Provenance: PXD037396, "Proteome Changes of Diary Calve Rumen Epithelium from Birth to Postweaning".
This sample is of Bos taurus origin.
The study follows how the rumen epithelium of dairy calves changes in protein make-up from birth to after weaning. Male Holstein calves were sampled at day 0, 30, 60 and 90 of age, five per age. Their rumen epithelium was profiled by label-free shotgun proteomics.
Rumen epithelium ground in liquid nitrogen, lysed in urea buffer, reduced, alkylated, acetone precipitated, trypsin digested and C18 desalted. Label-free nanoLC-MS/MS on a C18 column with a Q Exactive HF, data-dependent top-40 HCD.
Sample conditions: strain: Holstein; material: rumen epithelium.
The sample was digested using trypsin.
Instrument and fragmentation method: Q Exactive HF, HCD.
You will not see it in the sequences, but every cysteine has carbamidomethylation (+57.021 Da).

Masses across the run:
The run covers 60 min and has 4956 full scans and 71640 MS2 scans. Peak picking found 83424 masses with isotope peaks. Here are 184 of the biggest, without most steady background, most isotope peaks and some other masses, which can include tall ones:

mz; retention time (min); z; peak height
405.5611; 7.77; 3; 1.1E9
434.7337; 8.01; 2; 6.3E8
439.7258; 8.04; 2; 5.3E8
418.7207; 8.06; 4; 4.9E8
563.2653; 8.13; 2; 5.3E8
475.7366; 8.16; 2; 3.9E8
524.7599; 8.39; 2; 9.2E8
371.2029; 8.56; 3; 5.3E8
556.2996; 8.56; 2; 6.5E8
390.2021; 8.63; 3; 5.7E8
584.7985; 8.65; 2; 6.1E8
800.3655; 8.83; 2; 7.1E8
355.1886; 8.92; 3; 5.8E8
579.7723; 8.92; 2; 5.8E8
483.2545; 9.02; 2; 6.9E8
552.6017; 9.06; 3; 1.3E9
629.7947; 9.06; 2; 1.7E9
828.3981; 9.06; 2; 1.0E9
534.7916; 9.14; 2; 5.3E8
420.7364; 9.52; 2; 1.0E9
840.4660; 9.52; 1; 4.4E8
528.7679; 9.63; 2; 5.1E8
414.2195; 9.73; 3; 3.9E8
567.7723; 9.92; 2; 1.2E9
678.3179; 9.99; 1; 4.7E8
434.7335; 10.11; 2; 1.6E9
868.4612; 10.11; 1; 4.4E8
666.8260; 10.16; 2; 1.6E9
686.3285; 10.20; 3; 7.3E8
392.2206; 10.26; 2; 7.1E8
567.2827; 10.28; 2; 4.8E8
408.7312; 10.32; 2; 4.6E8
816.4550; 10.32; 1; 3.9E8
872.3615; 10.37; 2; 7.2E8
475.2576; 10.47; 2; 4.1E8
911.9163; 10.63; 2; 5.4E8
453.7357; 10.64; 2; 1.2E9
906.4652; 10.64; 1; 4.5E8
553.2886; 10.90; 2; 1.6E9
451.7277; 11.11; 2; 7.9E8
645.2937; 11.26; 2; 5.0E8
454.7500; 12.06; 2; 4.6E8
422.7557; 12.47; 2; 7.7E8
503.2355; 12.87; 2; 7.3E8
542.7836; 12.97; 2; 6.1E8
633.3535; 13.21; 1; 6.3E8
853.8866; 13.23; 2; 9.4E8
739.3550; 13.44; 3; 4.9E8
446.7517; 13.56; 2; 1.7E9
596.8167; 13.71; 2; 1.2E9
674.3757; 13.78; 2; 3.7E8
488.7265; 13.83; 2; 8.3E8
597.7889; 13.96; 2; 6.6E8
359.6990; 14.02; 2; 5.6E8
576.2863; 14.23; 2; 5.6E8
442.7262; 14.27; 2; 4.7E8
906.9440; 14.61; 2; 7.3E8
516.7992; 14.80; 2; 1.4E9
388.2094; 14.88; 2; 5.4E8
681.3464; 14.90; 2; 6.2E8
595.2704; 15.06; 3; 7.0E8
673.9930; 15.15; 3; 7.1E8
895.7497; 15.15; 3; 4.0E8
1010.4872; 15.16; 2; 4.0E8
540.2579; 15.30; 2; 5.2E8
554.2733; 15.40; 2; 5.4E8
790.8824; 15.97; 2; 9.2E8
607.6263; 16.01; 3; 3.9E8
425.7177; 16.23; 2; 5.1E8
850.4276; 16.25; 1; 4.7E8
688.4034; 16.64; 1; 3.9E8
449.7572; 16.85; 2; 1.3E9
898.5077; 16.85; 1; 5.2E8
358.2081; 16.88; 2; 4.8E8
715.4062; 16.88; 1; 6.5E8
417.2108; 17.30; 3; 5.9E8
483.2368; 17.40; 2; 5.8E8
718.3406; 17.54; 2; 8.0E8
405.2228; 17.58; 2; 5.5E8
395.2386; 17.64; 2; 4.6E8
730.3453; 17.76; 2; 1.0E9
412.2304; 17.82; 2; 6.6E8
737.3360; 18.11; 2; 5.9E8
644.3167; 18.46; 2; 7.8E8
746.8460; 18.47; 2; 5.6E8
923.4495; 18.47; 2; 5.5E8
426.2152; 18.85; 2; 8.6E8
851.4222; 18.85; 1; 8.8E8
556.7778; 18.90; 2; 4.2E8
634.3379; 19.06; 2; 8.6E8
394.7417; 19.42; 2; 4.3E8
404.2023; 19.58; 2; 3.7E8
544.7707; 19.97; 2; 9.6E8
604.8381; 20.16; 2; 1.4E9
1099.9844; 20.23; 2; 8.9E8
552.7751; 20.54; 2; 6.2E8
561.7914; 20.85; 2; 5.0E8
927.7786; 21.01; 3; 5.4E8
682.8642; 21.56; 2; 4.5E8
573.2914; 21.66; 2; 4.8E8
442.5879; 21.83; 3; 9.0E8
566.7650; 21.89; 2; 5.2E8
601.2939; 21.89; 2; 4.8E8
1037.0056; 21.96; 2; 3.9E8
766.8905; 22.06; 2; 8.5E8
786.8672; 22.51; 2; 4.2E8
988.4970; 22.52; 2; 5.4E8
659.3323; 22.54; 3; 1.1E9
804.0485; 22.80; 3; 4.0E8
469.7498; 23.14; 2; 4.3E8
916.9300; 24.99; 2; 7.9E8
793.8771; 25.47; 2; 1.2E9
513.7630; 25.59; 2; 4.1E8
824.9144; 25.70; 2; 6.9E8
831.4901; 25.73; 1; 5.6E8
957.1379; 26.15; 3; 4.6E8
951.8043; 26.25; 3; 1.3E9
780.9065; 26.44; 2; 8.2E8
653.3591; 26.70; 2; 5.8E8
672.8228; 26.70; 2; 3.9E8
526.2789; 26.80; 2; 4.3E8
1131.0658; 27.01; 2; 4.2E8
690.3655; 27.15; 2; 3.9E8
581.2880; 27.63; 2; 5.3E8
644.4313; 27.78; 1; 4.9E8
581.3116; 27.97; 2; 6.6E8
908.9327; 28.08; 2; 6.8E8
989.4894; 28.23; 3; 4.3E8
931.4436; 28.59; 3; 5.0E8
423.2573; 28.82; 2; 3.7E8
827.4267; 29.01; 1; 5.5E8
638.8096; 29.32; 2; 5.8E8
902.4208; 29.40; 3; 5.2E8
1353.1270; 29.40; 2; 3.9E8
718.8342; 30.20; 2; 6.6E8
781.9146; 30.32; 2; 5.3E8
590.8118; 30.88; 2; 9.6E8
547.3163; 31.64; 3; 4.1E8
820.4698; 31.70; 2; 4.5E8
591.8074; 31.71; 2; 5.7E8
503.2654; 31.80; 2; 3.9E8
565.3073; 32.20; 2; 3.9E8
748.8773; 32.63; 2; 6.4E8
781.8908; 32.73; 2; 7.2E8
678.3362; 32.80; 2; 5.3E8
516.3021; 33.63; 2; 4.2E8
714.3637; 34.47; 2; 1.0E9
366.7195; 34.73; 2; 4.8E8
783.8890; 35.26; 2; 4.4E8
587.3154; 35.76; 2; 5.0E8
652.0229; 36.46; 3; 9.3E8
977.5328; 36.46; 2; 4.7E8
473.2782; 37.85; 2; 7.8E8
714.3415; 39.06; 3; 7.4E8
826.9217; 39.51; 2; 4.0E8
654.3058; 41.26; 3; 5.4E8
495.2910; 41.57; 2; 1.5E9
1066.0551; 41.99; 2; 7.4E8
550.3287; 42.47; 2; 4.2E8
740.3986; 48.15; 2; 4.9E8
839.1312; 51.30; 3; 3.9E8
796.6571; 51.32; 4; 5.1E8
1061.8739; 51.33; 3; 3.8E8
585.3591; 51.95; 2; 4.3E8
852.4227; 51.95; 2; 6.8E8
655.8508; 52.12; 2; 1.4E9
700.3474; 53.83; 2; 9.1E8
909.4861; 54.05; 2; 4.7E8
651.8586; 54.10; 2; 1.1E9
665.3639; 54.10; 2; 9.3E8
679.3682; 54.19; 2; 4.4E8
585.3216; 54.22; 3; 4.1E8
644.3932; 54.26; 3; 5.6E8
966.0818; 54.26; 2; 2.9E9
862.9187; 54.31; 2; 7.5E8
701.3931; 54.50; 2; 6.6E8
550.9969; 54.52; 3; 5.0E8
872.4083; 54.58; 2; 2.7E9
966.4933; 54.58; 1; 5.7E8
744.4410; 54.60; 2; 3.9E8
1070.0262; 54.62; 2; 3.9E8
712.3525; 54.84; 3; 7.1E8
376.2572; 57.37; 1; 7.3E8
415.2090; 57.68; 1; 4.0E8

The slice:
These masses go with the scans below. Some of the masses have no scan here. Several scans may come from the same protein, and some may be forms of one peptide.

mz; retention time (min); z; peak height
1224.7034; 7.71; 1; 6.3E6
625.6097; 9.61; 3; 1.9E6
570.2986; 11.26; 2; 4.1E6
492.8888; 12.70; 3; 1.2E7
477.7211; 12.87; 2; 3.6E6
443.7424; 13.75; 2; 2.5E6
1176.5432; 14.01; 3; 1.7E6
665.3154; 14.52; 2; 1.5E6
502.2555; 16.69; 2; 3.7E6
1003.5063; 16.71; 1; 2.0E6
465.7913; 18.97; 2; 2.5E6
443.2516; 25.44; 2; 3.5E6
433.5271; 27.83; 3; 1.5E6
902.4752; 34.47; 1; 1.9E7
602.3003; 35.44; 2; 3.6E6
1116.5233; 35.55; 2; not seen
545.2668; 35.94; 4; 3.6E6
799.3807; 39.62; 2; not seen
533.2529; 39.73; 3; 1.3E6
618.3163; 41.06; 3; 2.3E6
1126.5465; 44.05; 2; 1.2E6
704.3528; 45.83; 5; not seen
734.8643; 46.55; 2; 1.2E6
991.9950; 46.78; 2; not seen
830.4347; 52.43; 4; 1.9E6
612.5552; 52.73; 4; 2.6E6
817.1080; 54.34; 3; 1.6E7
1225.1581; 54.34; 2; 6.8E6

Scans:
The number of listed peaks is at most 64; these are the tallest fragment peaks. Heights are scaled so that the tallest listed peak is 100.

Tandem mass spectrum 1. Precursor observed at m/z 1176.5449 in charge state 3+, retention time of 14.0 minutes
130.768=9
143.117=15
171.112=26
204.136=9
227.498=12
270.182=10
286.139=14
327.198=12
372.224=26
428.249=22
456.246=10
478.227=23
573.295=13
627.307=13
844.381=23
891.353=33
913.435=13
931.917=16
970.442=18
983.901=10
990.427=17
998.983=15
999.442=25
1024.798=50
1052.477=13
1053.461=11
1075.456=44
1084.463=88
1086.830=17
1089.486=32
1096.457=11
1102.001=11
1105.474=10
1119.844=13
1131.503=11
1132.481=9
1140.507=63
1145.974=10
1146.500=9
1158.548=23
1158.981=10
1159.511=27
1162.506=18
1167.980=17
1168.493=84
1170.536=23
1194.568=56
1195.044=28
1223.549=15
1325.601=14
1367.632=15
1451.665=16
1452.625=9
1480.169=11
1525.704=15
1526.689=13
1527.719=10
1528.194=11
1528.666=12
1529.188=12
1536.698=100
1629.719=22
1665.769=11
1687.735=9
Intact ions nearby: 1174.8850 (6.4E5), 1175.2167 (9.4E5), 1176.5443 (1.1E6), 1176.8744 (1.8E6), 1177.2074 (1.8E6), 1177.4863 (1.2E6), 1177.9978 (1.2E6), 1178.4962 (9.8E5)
Assignments: none
Rank 1: none found

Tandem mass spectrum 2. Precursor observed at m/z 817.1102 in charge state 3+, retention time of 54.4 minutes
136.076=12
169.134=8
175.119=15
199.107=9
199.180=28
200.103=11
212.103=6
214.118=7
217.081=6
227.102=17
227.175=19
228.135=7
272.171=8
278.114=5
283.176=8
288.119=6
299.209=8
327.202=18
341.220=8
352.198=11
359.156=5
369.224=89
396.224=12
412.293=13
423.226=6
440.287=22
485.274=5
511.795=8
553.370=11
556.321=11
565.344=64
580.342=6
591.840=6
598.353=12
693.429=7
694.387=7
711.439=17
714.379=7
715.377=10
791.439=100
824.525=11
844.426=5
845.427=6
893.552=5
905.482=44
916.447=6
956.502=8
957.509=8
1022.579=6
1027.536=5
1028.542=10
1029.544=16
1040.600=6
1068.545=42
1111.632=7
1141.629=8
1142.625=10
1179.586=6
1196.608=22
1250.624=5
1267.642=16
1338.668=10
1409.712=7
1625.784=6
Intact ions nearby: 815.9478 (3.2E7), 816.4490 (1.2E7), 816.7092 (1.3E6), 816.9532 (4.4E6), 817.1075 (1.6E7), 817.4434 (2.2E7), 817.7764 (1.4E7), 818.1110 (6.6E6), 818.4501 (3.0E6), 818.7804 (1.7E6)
Assignments:
| m/z | ion |
|---|---|
| 175.119 | y1 +R |
| 272.171 | y2 +P |
| 369.224 | y3 +P |
| 565.344 | y5 +PV |
| 283.176 | y5^2+ |
| 694.387 | y6 +E |
| 791.439 | y7 +P |
| 396.224 | y7^2+ |
| 905.482 | y8 +N |
| 1068.545 | y9 +Y |
| 1196.608 | y10 +Q |
| 1267.642 | y11 +A |
| 1338.668 | y12 +A |
| 1409.712 | y13 +A |
| 1625.784 | y15 +SE |
| 227.175 | b2 +IL |
| 341.220 | b4 +GG |
| 440.287 | b5 +V |
| 553.370 | b6 +I |
| 711.439 | b8 +SA |
| 824.525 | b9 +I |
| 1040.600 | b11 +SE |
| 1111.632 | b12 +A |
| 352.198 | y3-NH3 |
| 1179.586 | y10-NH3 |
| 1250.624 | y11-NH3 |
| 693.429 | b8-H2O |
| 893.552 | b10-H2O |
| 1022.579 | b11-H2O |
| 199.180 | a2 |
| 412.293 | a5 |
| 199.107 | int PE-CO |
| 200.103 | int AQ |
| 212.103 | int NP |
| 214.118 | int GGV |
| 217.081 | int SE |
| 227.102 | int PE |
| 228.135 | int LGG |
| 278.114 | int YN |
| 288.119 | int SEA |
| 327.202 | int LGGV |
| 359.156 | int SEAA |
| 423.226 | int PEPV |
| 136.076 | immonium Y |
Rank 1: ILGGVISAISEAAAQYNPEPVPPR
Chance of being right: 0.99

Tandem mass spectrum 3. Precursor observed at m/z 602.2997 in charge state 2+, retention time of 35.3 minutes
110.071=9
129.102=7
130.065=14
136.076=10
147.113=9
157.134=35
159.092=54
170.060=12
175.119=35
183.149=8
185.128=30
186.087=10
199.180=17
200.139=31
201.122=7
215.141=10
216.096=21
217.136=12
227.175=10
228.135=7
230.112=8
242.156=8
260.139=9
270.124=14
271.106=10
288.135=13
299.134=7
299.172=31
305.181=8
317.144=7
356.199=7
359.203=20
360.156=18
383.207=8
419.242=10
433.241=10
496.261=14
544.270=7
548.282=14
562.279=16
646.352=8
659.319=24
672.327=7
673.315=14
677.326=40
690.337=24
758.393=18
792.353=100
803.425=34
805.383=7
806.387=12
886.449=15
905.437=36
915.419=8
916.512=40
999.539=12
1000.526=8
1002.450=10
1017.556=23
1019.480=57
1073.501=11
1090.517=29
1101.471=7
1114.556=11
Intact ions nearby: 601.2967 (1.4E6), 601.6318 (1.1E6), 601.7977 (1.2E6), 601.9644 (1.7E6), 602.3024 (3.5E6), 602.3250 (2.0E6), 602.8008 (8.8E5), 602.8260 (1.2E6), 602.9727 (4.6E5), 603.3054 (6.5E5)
Assignments:
| m/z | ion |
|---|---|
| 175.119 | y1 +R |
| 419.242 | y3 +ML |
| 548.282 | y4 +E |
| 677.326 | y5 +E |
| 792.353 | y6 +D |
| 905.437 | y7 +I |
| 1019.480 | y8 +N |
| 1090.517 | y9 +A |
| 185.128 | b2 +LA |
| 299.172 | b3 +N |
| 659.319 | y5-H2O |
| 1002.450 | y8-NH3 |
| 157.134 | a2 |
| 186.087 | int AN |
| 200.139 | int NI-CO |
| 228.135 | int NI |
Rank 1: LANIDEEMLR
Chance of being right: 0.90

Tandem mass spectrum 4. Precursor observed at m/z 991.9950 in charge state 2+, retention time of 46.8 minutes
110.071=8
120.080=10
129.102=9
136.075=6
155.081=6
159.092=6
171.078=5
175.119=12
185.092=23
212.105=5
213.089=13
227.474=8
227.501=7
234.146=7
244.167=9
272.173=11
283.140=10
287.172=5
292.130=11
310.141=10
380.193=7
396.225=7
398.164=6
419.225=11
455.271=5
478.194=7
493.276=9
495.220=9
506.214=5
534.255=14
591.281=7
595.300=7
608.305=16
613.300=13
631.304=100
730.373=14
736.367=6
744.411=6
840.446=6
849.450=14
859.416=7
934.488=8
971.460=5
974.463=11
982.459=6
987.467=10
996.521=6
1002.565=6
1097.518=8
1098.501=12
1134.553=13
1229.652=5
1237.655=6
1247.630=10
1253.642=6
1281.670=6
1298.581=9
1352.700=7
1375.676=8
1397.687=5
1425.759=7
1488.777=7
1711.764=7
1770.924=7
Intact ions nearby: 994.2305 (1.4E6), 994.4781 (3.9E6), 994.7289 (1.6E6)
Assignments:
| m/z | ion |
|---|---|
| 234.146 | y2 +SK |
| 419.225 | y4 +GQ |
| 534.255 | y5 +N[Deamidated] |
| 631.304 | y6 +P |
| 730.373 | y7 +V |
| 859.416 | y8 +E |
| 987.467 | y9 +Q |
| 1134.553 | y10 +F |
| 1247.630 | y11 +L |
| 1375.676 | y12 +Q |
| 1488.777 | y13 +I |
| 1770.924 | y16 +PAN |
| 934.488 | y17^2+ +P |
| 213.089 | b2 +DP |
| 310.141 | b3 +P |
| 495.220 | b5 +AN |
| 608.305 | b6 +I |
| 736.367 | b7 +Q |
| 849.450 | b8 +L |
| 996.521 | b9 +F |
| 1352.700 | b12 +QEV |
| 129.102 | y1-H2O |
| 613.300 | y6-H2O |
| 292.130 | b3-H2O |
| 478.194 | b5-NH3 |
| 591.281 | b6-NH3 |
| 185.092 | a2 |
| 283.140 | int PAN |
| 380.193 | int PPAN |
| 396.225 | int PANI |
| 493.276 | int PPANI |
| 120.080 | immonium F |
Rank 1: DPPANIQLFQEVPN[Deamidated]GQSK
Chance of being right: 0.99

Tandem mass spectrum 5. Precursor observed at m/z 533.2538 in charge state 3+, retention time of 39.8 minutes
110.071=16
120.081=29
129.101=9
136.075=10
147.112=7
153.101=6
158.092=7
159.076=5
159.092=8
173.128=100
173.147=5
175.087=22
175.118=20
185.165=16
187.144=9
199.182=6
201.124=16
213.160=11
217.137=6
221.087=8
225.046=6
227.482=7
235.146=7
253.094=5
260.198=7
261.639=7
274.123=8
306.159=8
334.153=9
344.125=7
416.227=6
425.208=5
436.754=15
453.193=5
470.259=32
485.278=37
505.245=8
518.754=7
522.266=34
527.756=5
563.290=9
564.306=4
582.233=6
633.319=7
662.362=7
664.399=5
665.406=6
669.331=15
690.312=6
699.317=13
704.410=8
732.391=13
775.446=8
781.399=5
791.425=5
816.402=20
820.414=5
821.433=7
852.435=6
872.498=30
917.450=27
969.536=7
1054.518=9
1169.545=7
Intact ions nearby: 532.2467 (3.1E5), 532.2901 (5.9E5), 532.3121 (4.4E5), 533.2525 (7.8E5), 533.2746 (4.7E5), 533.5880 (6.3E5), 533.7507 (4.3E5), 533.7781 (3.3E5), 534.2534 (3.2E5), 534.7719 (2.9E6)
Assignments:
| m/z | ion |
|---|---|
| 175.118 | y1 +R |
| 425.208 | y3 +SY |
| 522.266 | y4 +P |
| 261.639 | y4^2+ |
| 669.331 | y5 +F |
| 816.402 | y6 +F |
| 917.450 | y7 +T |
| 1054.518 | y8 +H |
| 527.756 | y8^2+ |
| 1169.545 | y9 +D |
| 699.317 | y11^2+ +PM |
| 201.124 | b2 +TV |
| 158.092 | y1-NH3 |
| 505.245 | y4-NH3 |
| 518.754 | y8-H2O^2+ |
| 690.312 | y11-H2O^2+ |
| 173.128 | a2 |
| 253.094 | int DH |
| 344.125 | int PMD |
| 582.233 | int PMDHT |
| 110.071 | immonium H |
| 120.081 | immonium F |
| 136.075 | immonium Y |
Rank 1: TVPMDHTFFPSYR
Chance of being right: 0.99

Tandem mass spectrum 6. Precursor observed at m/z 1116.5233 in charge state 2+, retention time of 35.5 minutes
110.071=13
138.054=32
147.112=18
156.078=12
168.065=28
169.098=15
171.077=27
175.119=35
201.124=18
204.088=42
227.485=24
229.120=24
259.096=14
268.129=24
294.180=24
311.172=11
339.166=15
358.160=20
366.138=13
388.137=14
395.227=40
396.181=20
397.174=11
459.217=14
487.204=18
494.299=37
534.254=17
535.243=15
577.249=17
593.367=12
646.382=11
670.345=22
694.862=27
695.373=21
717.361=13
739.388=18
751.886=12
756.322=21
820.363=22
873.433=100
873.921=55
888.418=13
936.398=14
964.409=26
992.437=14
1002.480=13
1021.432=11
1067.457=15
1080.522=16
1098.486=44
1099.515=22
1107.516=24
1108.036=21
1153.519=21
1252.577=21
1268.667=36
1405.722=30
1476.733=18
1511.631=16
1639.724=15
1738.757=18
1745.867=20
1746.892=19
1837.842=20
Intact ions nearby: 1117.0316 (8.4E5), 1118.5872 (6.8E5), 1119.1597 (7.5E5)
Assignments:
| m/z | ion |
|---|---|
| 147.112 | y1 +K |
| 294.180 | y2 +F |
| 395.227 | y3 +T |
| 494.299 | y4 +V |
| 593.367 | y5 +V |
| 1268.667 | y12 |
| 1405.722 | y13 +H |
| 1476.733 | y14 +A |
| 1745.867 | y17 +PGD |
| 873.433 | y17^2+ |
| 1002.480 | y19^2+ +EE |
| 229.120 | b2 +VE |
| 358.160 | b3 +E |
| 487.204 | b4 +E |
| 964.409 | b9 |
| 1021.432 | b10 +G |
| 1511.631 | b15 |
| 756.322 | b15^2+ |
| 1639.724 | b16 +Q |
| 820.363 | b16^2+ |
| 1738.757 | b17 +V |
| 1837.842 | b18 +V |
| 694.862 | y13-NH3^2+ |
| 201.124 | a2 |
| 1107.516 | prec-H2O^2+ |
| 1108.036 | prec-NH3^2+ |
| 388.137 | int EEE |
| 110.071 | immonium H |
Rank 1: VEEEPGDAHGGTQGFQVVTFK
Chance of being right: 0.99

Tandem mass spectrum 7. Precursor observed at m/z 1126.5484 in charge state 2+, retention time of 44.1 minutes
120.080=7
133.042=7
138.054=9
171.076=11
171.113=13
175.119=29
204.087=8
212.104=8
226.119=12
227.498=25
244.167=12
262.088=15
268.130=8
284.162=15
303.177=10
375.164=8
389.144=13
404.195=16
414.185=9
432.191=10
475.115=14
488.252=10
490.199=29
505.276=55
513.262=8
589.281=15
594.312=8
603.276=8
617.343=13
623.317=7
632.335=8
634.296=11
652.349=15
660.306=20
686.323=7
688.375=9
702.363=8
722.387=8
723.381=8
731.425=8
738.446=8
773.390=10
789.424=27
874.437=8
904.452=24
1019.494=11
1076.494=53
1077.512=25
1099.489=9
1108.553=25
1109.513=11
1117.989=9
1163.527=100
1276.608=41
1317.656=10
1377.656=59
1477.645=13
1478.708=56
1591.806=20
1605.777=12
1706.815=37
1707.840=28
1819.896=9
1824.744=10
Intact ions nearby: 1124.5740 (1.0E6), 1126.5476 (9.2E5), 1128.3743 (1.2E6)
Assignments:
| m/z | ion |
|---|---|
| 175.119 | y1 +R |
| 303.177 | y2 +Q |
| 617.343 | y5 +SNI |
| 688.375 | y6 +A |
| 789.424 | y7 +T |
| 904.452 | y8 +D |
| 1019.494 | y9 +D |
| 1076.494 | y10 +G |
| 1163.527 | y11 +S |
| 1276.608 | y12 +L |
| 1377.656 | y13 +T |
| 1478.708 | y14 +T |
| 1591.806 | y15 +L |
| 1706.815 | y16 +D |
| 1819.896 | y17 +I |
| 171.113 | b2 +AV |
| 432.191 | b4 +TC |
| 660.306 | b6 +ID |
| 773.390 | b7 +L |
| 874.437 | b8 +T |
| 414.185 | b4-H2O |
| 244.167 | a3 |
| 404.195 | a4 |
| 262.088 | int TC |
| 490.199 | int TCID |
| 133.042 | immonium C(cam) |
Rank 1: AVTCIDLTTLSGDDTASNIQR as its M+1 isotope
Chance of being right: 0.99

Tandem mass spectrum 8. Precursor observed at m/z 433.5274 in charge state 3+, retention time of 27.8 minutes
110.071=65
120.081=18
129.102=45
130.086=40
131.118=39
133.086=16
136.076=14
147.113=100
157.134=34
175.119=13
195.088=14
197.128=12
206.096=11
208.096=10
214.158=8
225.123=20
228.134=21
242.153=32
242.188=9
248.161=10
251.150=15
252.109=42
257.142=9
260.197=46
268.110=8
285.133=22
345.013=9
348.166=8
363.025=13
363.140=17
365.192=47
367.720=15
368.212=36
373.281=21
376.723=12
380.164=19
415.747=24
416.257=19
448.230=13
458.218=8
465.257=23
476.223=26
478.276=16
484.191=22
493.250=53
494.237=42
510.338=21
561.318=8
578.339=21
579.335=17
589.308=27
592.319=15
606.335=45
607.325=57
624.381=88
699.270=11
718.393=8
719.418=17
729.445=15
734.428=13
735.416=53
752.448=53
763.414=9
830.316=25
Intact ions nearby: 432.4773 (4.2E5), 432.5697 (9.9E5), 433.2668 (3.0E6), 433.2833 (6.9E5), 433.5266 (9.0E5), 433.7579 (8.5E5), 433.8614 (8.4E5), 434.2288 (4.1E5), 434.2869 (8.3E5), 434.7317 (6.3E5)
Assignments:
| m/z | ion |
|---|---|
| 147.113 | y1 +K |
| 699.270 | y5 |
| 830.316 | y6 +M |
| 484.191 | y7^2+ +H |
| 129.102 | y1-H2O |
| 130.086 | y1-NH3 |
| 157.134 | a2 |
| 110.071 | immonium H |
| 120.081 | immonium F |
| 136.076 | immonium Y |
Rank 1: ALFHMDNCYK
Chance of being right: 0.90

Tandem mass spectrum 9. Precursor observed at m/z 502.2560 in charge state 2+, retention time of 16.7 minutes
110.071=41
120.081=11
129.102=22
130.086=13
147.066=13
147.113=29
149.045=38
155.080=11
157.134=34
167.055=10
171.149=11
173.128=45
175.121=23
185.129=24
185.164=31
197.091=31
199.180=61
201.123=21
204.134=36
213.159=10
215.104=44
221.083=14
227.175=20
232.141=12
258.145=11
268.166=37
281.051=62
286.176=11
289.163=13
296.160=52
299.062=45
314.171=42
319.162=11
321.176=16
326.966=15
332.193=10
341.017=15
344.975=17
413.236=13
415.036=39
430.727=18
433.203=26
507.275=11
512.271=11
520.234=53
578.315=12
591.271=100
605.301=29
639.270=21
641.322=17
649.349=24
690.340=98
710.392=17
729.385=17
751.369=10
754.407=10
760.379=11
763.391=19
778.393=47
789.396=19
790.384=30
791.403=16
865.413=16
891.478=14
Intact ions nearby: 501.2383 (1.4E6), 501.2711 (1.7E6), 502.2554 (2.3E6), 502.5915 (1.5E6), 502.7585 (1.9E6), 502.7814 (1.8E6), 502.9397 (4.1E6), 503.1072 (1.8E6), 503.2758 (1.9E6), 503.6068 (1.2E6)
Assignments:
| m/z | ion |
|---|---|
| 147.113 | y1 +K |
| 204.134 | y2 +G |
| 319.162 | y3 +D |
| 433.203 | y5 +GG |
| 520.234 | y6 +S |
| 591.271 | y7 +A |
| 690.340 | y8 +V |
| 215.104 | b2 +[Acetyl]-AT |
| 314.171 | b3 +V |
| 413.236 | b4 +V |
| 129.102 | y1-H2O |
| 130.086 | y1-NH3 |
| 197.091 | b2-H2O |
| 296.160 | b3-H2O |
| 286.176 | a3 |
| 258.145 | int VAS |
Rank 1: [Acetyl]-ATVVASGGDGK
Chance of being right: 0.99

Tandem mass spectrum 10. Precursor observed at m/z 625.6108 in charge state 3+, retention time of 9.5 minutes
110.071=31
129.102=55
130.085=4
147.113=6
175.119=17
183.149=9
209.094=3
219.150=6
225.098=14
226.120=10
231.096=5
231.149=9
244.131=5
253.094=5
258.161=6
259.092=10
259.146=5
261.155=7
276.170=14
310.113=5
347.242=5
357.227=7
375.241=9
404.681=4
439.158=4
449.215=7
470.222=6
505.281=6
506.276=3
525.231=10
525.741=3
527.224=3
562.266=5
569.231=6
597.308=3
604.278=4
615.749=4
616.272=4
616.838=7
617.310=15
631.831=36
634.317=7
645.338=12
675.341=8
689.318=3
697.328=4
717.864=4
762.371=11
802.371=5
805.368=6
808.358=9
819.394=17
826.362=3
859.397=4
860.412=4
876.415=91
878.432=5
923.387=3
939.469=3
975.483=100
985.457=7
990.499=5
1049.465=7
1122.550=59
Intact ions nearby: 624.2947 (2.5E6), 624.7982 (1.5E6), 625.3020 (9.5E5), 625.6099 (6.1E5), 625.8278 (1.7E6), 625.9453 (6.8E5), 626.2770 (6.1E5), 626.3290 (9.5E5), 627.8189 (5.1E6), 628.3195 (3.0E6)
Assignments:
| m/z | ion |
|---|---|
| 147.113 | y1 +K |
| 261.155 | y2 +N |
| 449.215 | y4 +GM |
| 645.338 | y6 +PV |
| 805.368 | y7 +C |
| 1049.465 | y9 +PM[Oxidation] |
| 525.231 | y9^2+ |
| 225.098 | b2 +HS |
| 569.231 | b5 +QTD |
| 697.328 | b6 +K |
| 826.362 | b7 +E |
| 615.749 | b10^2+ +PM[Oxidation]C |
| 129.102 | y1-H2O |
| 130.085 | y1-NH3 |
| 244.131 | y2-NH3 |
| 985.457 | y9-CH4SO |
| 808.358 | b7-H2O |
| 404.681 | b7-H2O^2+ |
| 527.224 | b9-NH3^2+ |
| 604.278 | prec-CH4SO^3+ |
| 110.071 | immonium H |
Rank 1: HSQTDKEPM[Oxidation]CPVGMNK
Chance of being right: 0.99

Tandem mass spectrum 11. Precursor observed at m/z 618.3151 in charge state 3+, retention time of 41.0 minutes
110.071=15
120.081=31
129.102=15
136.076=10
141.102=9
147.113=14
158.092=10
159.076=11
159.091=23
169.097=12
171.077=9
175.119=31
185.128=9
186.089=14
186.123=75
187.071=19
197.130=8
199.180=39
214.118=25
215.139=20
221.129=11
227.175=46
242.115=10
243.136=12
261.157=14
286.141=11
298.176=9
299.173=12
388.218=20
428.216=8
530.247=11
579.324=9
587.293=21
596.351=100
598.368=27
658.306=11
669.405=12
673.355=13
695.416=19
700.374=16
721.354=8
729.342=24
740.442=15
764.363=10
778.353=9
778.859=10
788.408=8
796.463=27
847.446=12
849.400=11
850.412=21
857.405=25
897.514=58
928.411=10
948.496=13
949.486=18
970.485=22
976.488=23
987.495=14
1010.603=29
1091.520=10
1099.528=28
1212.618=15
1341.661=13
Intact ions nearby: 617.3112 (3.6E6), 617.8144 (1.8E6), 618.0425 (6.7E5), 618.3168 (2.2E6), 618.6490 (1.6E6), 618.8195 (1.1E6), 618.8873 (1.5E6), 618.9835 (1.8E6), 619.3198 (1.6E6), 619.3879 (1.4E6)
Assignments:
| m/z | ion |
|---|---|
| 175.119 | y1 +R |
| 530.247 | y4 +HSM |
| 658.306 | y5 +Q |
| 729.342 | y6 +A |
| 857.405 | y7 +Q |
| 970.485 | y8 +L |
| 1099.528 | y9 +E |
| 1212.618 | y10 +I |
| 1341.661 | y11 +E |
| 214.118 | b2 +NV |
| 158.092 | y1-NH3 |
| 186.123 | a2 |
| 299.173 | int NAL |
| 428.216 | int NALE |
| 110.071 | immonium H |
Rank 1: NVNALEIELQAQHSMR
Chance of being right: 0.99
Likely co-fragmented peptide: RAPFDLFENK/2 at m/z 618.82, with y1 147.113, y2 261.157, b5 587.293, b6 700.374, b7 847.446, b8 976.488

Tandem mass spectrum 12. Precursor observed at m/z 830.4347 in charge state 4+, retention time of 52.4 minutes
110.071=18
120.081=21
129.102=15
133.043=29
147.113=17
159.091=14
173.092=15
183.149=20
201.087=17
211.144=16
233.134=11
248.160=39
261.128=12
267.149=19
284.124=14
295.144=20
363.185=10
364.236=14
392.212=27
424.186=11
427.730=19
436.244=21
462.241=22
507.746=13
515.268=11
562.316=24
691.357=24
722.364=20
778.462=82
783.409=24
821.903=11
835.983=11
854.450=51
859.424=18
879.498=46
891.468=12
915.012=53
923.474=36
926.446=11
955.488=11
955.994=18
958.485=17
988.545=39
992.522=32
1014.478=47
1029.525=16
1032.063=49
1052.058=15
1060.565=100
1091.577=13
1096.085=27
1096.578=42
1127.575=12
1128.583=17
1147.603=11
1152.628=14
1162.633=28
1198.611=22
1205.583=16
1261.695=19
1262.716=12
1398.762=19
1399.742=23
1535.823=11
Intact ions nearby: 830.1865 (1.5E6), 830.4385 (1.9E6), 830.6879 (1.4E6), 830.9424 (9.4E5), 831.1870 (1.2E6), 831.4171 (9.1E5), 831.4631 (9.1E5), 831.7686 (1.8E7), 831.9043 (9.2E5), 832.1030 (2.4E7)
Assignments:
| m/z | ion |
|---|---|
| 147.113 | y1 +K |
| 248.160 | y2 +T |
| 392.212 | y4 +GS |
| 562.316 | y6 +GI |
| 691.357 | y7 +E |
| 891.468 | y9 +TV |
| 992.522 | y10 +T |
| 1091.577 | y11 +V |
| 1162.633 | y12 +A |
| 1261.695 | y13 +V |
| 1398.762 | y14 +H |
| 1535.823 | y15 +H |
| 955.488 | y18^2+ +CTL |
| 1060.565 | y20^2+ +PI |
| 1096.085 | y21^2+ +A |
| 1152.628 | y22^2+ +L |
| 364.236 | b3 +IIH |
| 783.409 | b7 |
| 854.450 | b8 +A |
| 427.730 | b8^2+ |
| 1014.478 | b9 +C |
| 507.746 | b9^2+ |
| 1127.575 | b10 +L |
| 1198.611 | b11 +A |
| 129.102 | y1-H2O |
| 1052.058 | y20-NH3^2+ |
| 183.149 | int PI-CO |
| 211.144 | int PI |
| 722.364 | int PICTLH |
| 110.071 | immonium H |
| 120.081 | immonium F |
| 133.043 | immonium C(cam) |
| 955.994 | y18^2+ 13C |
| 1096.578 | y21^2+ 13C |
| 1128.583 | b10 13C |
Rank 1: IIHFSANACLAPICTLHHVAVTTVEGIGSTK as its M+1 isotope
Chance of being right: 0.99

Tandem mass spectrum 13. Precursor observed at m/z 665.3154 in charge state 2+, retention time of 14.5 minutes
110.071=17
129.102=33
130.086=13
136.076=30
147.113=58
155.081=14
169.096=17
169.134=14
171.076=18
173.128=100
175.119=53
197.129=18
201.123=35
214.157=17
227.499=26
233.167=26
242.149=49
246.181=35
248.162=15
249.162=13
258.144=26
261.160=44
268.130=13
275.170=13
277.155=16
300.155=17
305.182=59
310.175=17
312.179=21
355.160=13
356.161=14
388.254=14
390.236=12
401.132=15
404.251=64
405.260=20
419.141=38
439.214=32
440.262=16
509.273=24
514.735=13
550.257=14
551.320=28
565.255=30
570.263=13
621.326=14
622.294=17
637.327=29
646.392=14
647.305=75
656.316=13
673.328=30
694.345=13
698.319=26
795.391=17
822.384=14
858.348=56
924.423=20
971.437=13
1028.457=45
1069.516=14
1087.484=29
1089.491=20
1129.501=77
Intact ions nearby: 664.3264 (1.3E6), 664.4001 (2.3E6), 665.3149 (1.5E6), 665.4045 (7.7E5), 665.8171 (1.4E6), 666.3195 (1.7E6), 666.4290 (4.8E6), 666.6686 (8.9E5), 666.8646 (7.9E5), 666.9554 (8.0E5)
Assignments:
| m/z | ion |
|---|---|
| 175.119 | y1 +R |
| 312.179 | y2 +H |
| 570.263 | y4 +EE |
| 698.319 | y5 +Q |
| 858.348 | y6 +C |
| 971.437 | y7 +L |
| 1028.457 | y8 +G |
| 514.735 | y8^2+ |
| 1129.501 | y9 +T |
| 565.255 | y9^2+ |
| 201.123 | b2 +SI |
| 173.128 | a2 |
| 656.316 | prec-H2O^2+ |
| 110.071 | immonium H |
Rank 1: SITGLCQEEHR
Chance of being right: 0.99

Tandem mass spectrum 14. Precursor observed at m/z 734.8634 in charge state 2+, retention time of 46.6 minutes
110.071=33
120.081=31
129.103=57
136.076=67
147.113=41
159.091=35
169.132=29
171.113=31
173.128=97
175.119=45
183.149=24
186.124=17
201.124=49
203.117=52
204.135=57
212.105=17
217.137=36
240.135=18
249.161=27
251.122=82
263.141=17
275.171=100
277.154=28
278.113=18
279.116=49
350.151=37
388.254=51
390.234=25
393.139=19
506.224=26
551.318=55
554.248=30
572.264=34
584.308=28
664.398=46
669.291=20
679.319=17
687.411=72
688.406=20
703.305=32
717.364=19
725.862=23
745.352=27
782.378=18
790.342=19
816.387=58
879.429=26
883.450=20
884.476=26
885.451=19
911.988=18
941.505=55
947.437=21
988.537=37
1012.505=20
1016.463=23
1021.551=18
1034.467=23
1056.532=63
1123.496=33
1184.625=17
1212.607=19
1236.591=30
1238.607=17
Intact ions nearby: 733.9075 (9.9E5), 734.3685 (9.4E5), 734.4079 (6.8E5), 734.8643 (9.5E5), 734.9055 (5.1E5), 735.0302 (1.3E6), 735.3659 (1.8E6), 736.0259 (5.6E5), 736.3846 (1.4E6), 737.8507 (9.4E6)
Assignments:
| m/z | ion |
|---|---|
| 147.113 | y1 +K |
| 204.135 | y2 +G |
| 390.234 | y4 +SV |
| 687.411 | y7 +PSL |
| 988.537 | y10 +SDV |
| 279.116 | b2 +FM |
| 350.151 | b3 +A |
| 129.103 | y1-H2O |
| 186.124 | y2-H2O |
| 884.476 | y9-NH3 |
| 251.122 | a2 |
| 725.862 | prec-H2O^2+ |
| 120.081 | immonium F |
Rank 1: FMAMSDVPSLSVGK
Chance of being right: 0.99
Likely co-fragmented peptide: IMKGEADAMSLDGGYLYIAGK/3 at m/z 735.03, with y3 275.171, y4 388.254, y5 551.318, b7 745.352, b8 816.387, y9 941.505, b9 947.437, b10 1034.467, y10 1056.532

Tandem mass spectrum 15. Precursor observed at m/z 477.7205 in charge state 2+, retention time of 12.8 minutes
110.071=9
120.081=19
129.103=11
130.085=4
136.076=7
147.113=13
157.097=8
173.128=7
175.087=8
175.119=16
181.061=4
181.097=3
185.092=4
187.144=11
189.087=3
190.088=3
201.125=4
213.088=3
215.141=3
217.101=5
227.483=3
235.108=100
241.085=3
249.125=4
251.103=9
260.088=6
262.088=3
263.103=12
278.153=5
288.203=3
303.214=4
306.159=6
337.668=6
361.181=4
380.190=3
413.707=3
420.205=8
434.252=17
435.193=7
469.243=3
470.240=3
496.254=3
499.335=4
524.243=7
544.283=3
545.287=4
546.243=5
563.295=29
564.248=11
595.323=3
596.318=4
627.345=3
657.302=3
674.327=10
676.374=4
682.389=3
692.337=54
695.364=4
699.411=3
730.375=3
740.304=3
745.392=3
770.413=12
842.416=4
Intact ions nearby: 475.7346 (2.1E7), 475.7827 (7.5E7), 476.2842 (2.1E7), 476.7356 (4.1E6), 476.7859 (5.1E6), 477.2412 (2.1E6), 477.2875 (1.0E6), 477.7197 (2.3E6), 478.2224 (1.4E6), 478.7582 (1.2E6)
Assignments:
| m/z | ion |
|---|---|
| 147.113 | y1 +K |
| 303.214 | y2 +R |
| 434.252 | y3 +M |
| 563.295 | y4 +E |
| 692.337 | y5 +E |
| 420.205 | y6^2+ +F |
| 263.103 | b2 +DF |
| 129.103 | y1-H2O |
| 130.085 | y1-NH3 |
| 545.287 | y4-H2O |
| 674.327 | y5-H2O |
| 337.668 | y5-H2O^2+ |
| 235.108 | a2 |
| 120.081 | immonium F |
Rank 1: DFEEMRK
Chance of being right: 0.90

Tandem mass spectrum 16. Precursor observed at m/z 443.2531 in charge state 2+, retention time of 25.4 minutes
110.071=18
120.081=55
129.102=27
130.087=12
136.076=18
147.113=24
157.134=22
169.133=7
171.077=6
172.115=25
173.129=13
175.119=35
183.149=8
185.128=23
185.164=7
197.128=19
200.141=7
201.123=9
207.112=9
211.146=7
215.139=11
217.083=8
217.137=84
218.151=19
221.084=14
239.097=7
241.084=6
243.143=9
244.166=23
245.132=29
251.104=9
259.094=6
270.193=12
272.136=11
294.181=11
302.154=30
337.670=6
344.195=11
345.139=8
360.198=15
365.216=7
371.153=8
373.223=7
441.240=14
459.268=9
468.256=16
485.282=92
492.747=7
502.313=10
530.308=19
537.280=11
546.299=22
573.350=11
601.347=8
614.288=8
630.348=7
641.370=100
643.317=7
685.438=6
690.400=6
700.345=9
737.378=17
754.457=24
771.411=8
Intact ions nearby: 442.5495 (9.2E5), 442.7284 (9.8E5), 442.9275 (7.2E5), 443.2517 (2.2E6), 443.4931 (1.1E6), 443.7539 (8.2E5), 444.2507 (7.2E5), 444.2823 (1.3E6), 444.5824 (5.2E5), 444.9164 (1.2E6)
Assignments:
| m/z | ion |
|---|---|
| 175.119 | y1 +R |
| 485.282 | y4 +PVN |
| 243.143 | y4^2+ |
| 641.370 | y6 +GV |
| 754.457 | y7 +L |
| 245.132 | b2 +ML |
| 302.154 | b3 +G |
| 272.136 | y2-NH3 |
| 468.256 | y4-NH3 |
| 217.137 | a2 |
Rank 1: MLGVPVNR
Chance of being right: 0.99

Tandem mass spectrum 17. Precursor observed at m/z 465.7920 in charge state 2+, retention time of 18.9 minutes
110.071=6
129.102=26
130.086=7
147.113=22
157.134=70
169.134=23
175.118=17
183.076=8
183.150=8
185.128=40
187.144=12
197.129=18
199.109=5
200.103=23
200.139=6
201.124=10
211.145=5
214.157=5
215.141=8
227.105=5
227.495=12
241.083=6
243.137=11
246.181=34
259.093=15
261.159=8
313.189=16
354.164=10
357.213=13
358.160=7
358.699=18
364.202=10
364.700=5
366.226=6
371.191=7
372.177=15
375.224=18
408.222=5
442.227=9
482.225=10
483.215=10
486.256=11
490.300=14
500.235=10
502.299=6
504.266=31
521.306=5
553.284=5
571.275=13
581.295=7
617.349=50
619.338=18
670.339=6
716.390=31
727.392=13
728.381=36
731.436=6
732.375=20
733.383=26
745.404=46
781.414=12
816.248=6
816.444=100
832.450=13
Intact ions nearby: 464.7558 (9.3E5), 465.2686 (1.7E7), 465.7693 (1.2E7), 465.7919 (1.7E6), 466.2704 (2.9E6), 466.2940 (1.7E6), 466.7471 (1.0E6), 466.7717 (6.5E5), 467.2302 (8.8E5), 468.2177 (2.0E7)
Assignments:
| m/z | ion |
|---|---|
| 147.113 | y1 +K |
| 261.159 | y2 +N |
| 408.222 | y3 +F |
| 521.306 | y4 +L |
| 731.436 | y6 +PI |
| 366.226 | y6^2+ |
| 200.139 | b2 +KA |
| 129.102 | y1-H2O |
| 130.086 | y1-NH3 |
| 197.129 | b4-NH3^2+ |
Rank 1: KAPILFNK
Chance of being right: 0.90

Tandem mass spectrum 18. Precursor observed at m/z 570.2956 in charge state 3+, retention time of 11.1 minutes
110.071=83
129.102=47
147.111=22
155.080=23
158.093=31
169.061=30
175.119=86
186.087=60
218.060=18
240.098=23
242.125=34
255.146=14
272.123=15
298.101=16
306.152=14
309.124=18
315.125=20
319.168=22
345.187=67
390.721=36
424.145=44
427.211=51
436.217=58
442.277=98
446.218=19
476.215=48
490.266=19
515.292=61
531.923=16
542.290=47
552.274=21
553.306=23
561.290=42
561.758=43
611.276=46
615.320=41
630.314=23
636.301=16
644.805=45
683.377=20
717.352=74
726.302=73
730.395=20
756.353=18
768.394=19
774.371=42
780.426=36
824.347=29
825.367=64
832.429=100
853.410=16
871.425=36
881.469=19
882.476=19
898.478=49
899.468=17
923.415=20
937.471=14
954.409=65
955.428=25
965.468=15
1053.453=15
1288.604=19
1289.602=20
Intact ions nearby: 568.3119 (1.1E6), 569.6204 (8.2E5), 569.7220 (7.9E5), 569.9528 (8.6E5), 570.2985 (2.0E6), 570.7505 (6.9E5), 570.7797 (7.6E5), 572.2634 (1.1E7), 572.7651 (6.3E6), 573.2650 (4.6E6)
Assignments:
| m/z | ion |
|---|---|
| 175.119 | y1 +R |
| 442.277 | y4 +PAV |
| 730.395 | y6 +CK |
| 1288.604 | y11 |
| 644.805 | y11^2+ |
| 531.923 | y14^3+ +PAH |
| 158.093 | y1-NH3 |
| 636.301 | y11-NH3^2+ |
| 110.071 | immonium H |
| 1289.602 | y11 13C |
Rank 1: LPAHPCATECKPAVR as its M+2 isotope
Chance of being right: 0.50

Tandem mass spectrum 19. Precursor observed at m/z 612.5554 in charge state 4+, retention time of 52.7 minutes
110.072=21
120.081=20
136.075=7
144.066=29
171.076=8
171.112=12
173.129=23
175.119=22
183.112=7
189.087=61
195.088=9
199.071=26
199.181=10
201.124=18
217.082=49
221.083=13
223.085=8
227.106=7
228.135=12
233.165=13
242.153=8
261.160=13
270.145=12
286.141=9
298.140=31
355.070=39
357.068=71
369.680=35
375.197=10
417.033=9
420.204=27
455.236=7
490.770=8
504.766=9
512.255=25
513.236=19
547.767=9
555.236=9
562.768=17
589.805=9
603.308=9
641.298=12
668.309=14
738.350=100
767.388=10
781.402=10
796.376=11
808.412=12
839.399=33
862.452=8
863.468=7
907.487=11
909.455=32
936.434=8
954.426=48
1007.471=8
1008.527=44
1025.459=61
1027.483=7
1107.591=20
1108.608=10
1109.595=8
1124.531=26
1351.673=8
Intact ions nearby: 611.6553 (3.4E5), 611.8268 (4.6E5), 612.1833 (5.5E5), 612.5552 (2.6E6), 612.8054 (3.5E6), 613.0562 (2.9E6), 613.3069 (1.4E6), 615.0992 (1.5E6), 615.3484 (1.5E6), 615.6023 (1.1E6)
Assignments:
| m/z | ion |
|---|---|
| 175.119 | y1 +R |
| 375.197 | y3 +AE |
| 512.255 | y4 +H |
| 641.298 | y5 +E |
| 738.350 | y6 +P |
| 369.680 | y6^2+ |
| 839.399 | y7 +T |
| 420.204 | y7^2+ |
| 954.426 | y8 +D |
| 1025.459 | y9 +A |
| 513.236 | y9^2+ |
| 1124.531 | y10 +V |
| 562.768 | y10^2+ |
| 217.082 | b2 +DT |
| 199.071 | b2-H2O |
| 298.140 | b3-H2O |
| 189.087 | a2 |
| 171.112 | int IG |
| 173.129 | int TV-CO |
| 183.112 | int TV-H2O |
| 195.088 | int GH |
| 201.124 | int TV |
| 228.135 | int GAV |
| 286.141 | int VAD |
| 110.072 | immonium H |
Rank 1: DTVTCVGHIIGAVVADTPEHAER
Chance of being right: 0.99

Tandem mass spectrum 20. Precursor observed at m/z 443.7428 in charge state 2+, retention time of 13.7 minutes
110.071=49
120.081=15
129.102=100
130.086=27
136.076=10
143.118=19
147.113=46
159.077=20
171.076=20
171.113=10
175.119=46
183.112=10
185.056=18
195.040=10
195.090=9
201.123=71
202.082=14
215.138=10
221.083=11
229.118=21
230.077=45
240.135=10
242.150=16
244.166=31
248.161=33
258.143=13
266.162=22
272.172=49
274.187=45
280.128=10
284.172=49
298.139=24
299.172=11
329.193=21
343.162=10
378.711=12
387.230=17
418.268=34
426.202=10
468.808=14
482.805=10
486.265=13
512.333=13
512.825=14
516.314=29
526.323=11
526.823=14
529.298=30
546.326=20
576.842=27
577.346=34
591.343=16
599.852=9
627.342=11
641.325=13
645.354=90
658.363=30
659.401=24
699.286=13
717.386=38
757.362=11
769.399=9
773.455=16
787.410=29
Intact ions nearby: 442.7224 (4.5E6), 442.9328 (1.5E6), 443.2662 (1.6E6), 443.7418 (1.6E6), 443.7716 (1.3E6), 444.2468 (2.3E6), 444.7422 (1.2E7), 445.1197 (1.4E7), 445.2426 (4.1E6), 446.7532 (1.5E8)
Assignments:
| m/z | ion |
|---|---|
| 147.113 | y1 +K |
| 284.172 | y2 +H |
| 658.363 | y5 +NFI |
| 787.410 | y6 +E |
| 229.118 | b2 +VE |
| 343.162 | b3 +N |
| 129.102 | y1-H2O |
| 130.086 | y1-NH3 |
| 266.162 | y2-H2O |
| 769.399 | y6-H2O |
| 201.123 | a2 |
| 110.071 | immonium H |
| 120.081 | immonium F |
Rank 1: VENFIHK
Chance of being right: 0.99

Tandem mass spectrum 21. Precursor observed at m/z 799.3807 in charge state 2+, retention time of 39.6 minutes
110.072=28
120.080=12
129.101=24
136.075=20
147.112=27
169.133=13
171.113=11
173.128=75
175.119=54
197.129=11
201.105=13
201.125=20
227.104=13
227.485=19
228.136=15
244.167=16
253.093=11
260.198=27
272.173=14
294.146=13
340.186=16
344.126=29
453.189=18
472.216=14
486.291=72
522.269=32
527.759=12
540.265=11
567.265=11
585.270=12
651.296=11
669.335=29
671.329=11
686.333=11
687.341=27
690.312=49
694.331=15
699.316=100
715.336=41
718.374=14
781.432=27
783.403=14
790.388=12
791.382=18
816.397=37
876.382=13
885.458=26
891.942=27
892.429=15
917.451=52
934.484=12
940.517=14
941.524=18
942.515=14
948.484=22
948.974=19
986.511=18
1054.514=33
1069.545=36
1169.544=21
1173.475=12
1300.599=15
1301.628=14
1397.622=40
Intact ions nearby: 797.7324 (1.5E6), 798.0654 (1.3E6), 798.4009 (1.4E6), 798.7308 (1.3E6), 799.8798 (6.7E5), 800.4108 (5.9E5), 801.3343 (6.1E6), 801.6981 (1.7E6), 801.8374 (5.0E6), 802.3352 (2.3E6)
The same neutral mass as scan 5, at another charge and at about the same time. The peaks in common include that scan's y4, y5, y6, y7, y8, y8^2+, y9 and y11^2+.
Assignments:
| m/z | ion |
|---|---|
| 175.119 | y1 +R |
| 522.269 | y4 +PSY |
| 669.335 | y5 +F |
| 816.397 | y6 +F |
| 917.451 | y7 +T |
| 1054.514 | y8 +H |
| 527.759 | y8^2+ |
| 1169.544 | y9 +D |
| 585.270 | y9^2+ |
| 1300.599 | y10 +M |
| 1397.622 | y11 +P |
| 699.316 | y11^2+ |
| 201.125 | b2 +TV |
| 690.312 | y11-H2O^2+ |
| 173.128 | a2 |
| 169.133 | int VP-CO |
| 197.129 | int VP |
| 253.093 | int DH |
| 344.126 | int PMD |
| 110.072 | immonium H |
| 120.080 | immonium F |
| 136.075 | immonium Y |
Rank 1: TVPMDHTFFPSYR
Chance of being right: 0.99

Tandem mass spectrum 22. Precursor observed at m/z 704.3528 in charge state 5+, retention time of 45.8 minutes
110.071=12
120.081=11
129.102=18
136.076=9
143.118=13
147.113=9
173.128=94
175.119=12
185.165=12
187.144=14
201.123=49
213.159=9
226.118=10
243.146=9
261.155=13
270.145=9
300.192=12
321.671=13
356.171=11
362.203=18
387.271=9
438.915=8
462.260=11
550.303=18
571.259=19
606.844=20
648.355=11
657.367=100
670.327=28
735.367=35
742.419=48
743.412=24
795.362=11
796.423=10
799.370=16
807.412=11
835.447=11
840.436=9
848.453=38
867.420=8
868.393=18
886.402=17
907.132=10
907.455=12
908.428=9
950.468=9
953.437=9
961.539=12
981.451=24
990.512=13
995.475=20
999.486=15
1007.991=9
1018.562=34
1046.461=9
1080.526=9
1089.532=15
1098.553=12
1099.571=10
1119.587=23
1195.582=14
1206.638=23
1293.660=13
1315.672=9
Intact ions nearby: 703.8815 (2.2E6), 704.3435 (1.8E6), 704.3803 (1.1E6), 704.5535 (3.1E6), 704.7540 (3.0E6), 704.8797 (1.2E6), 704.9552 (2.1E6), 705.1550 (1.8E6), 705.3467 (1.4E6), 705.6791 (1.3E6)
Assignments:
| m/z | ion |
|---|---|
| 147.113 | y1 +K |
| 261.155 | y2 +N |
| 362.203 | y3 +T |
| 796.423 | y7 |
| 550.303 | y9^2+ +FR |
| 606.844 | y10^2+ +L |
| 657.367 | y11^2+ +T |
| 742.419 | y13^2+ +GI |
| 835.447 | y15^2+ +GE |
| 950.468 | y17^2+ +DD |
| 1007.991 | y18^2+ +D |
| 1089.532 | y19^2+ +Y |
| 907.132 | y24^3+ |
| 356.171 | b3 +FAH |
| 571.259 | b5 +TN |
| 670.327 | b6 +V |
| 799.370 | b7 +E |
| 886.402 | b8 +S |
| 999.486 | b9 +L |
| 1098.553 | b10 +V |
| 953.437 | b17^2+ |
| 1046.461 | b19^2+ +EG |
| 129.102 | y1-H2O |
| 243.146 | y2-H2O |
| 648.355 | y11-H2O^2+ |
| 868.393 | b8-H2O |
| 1195.582 | b11-NH3 |
| 185.165 | int LV-CO |
| 213.159 | int LV |
| 300.192 | int SLV |
| 110.071 | immonium H |
| 120.081 | immonium F |
| 136.076 | immonium Y |
Rank 1: FAHTNVESLVNKYDDDGEGITLFRPSHLTNK
Chance of being right: 0.99
Likely co-fragmented peptide: LSSTGLICIDSLK/2 at m/z 703.88, with b2 201.123, y6 735.367, y7 848.453, y8 961.539, y9 1018.562, y11 1206.638, y12 1293.660

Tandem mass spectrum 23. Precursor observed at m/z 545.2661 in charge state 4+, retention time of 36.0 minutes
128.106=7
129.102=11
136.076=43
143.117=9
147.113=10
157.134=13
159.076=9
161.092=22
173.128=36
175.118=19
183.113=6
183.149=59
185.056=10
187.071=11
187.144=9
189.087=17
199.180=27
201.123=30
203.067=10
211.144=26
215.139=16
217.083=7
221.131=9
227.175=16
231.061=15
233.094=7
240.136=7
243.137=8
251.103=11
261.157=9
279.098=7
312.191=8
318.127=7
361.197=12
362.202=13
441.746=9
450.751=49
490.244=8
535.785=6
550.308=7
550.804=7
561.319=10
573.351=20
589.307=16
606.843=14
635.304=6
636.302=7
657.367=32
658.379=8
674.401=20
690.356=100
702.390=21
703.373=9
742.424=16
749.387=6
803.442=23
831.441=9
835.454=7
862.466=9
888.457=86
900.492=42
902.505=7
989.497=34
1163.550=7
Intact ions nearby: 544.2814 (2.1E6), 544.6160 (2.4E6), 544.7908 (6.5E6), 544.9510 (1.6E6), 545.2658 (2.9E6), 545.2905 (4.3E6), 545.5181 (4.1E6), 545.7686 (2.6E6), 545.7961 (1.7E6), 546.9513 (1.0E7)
Relative to scan 22, this peptide measures about 1339.69 Da lighter. Shared peaks include scan 22's y1, y2, y3, y9^2+, y10^2+, y11^2+, y13^2+ and y15^2+.
Assignments:
| m/z | ion |
|---|---|
| 147.113 | y1 +K |
| 261.157 | y2 +N |
| 362.202 | y3 +T |
| 550.308 | y9^2+ |
| 606.843 | y10^2+ +L |
| 657.367 | y11^2+ +T |
| 742.424 | y13^2+ +GI |
| 835.454 | y15^2+ +GE |
| 279.098 | b2 +YD |
| 129.102 | y1-H2O |
| 251.103 | a2 |
| 136.076 | immonium Y |
Rank 1: YDDDGEGITLFRPSHLTNK
Chance of being right: 0.90

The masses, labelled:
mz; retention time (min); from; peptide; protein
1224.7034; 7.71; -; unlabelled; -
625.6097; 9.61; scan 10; HSQTDKEPM[Oxidation]CPVGMNK; COL4A2
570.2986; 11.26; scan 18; LPAHPCATECKPAVR as its M+2 isotope (only a guess); KRT36 (or a close relative), if the peptide is right
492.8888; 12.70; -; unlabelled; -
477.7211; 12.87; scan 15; DFEEMRK; -
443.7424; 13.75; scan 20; VENFIHK; PITPNA
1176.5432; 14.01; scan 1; unlabelled; -
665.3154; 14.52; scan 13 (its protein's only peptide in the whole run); SITGLCQEEHR; MRPS18A (rests on one peptide)
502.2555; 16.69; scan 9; [Acetyl]-ATVVASGGDGK; CYB5B
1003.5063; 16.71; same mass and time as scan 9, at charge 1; [Acetyl]-ATVVASGGDGK; CYB5B
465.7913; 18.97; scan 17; KAPILFNK; NNT
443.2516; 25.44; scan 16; MLGVPVNR; XDH
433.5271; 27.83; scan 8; ALFHMDNCYK; XDH
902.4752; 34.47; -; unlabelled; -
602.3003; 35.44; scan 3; LANIDEEMLR; RARS1
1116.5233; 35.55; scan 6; VEEEPGDAHGGTQGFQVVTFK; SLC9A3
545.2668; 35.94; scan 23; YDDDGEGITLFRPSHLTNK; PDIA3
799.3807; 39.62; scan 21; TVPMDHTFFPSYR; XDH
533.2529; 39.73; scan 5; TVPMDHTFFPSYR; XDH
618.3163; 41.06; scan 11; NVNALEIELQAQHSMR; KRT36 (or a close relative)
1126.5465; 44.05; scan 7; AVTCIDLTTLSGDDTASNIQR as its M+1 isotope; DERA
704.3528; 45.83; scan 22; FAHTNVESLVNKYDDDGEGITLFRPSHLTNK; PDIA3
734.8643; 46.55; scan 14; FMAMSDVPSLSVGK; FOCAD
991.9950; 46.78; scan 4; DPPANIQLFQEVPN[Deamidated]GQSK; XDH
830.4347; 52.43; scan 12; IIHFSANACLAPICTLHHVAVTTVEGIGSTK as its M+1 isotope; XDH
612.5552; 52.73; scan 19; DTVTCVGHIIGAVVADTPEHAER; XDH
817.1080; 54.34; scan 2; ILGGVISAISEAAAQYNPEPVPPR; CAPNS1
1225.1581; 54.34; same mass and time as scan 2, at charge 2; ILGGVISAISEAAAQYNPEPVPPR; CAPNS1

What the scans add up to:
- Scans 4, 5, 8, 12, 16, 19 and 21: 6 peptides of Xanthine dehydrogenase/oxidase (XDH, P80457). These scans cover residues 65-95, 382-394, 552-569, 658-680, 779-786 and 881-890 of its 1332 residues.
- Scans 22 and 23: 2 peptides of Protein disulfide-isomerase A3 (PDIA3, P38657). These scans cover residues 184-214 of its 505 residues.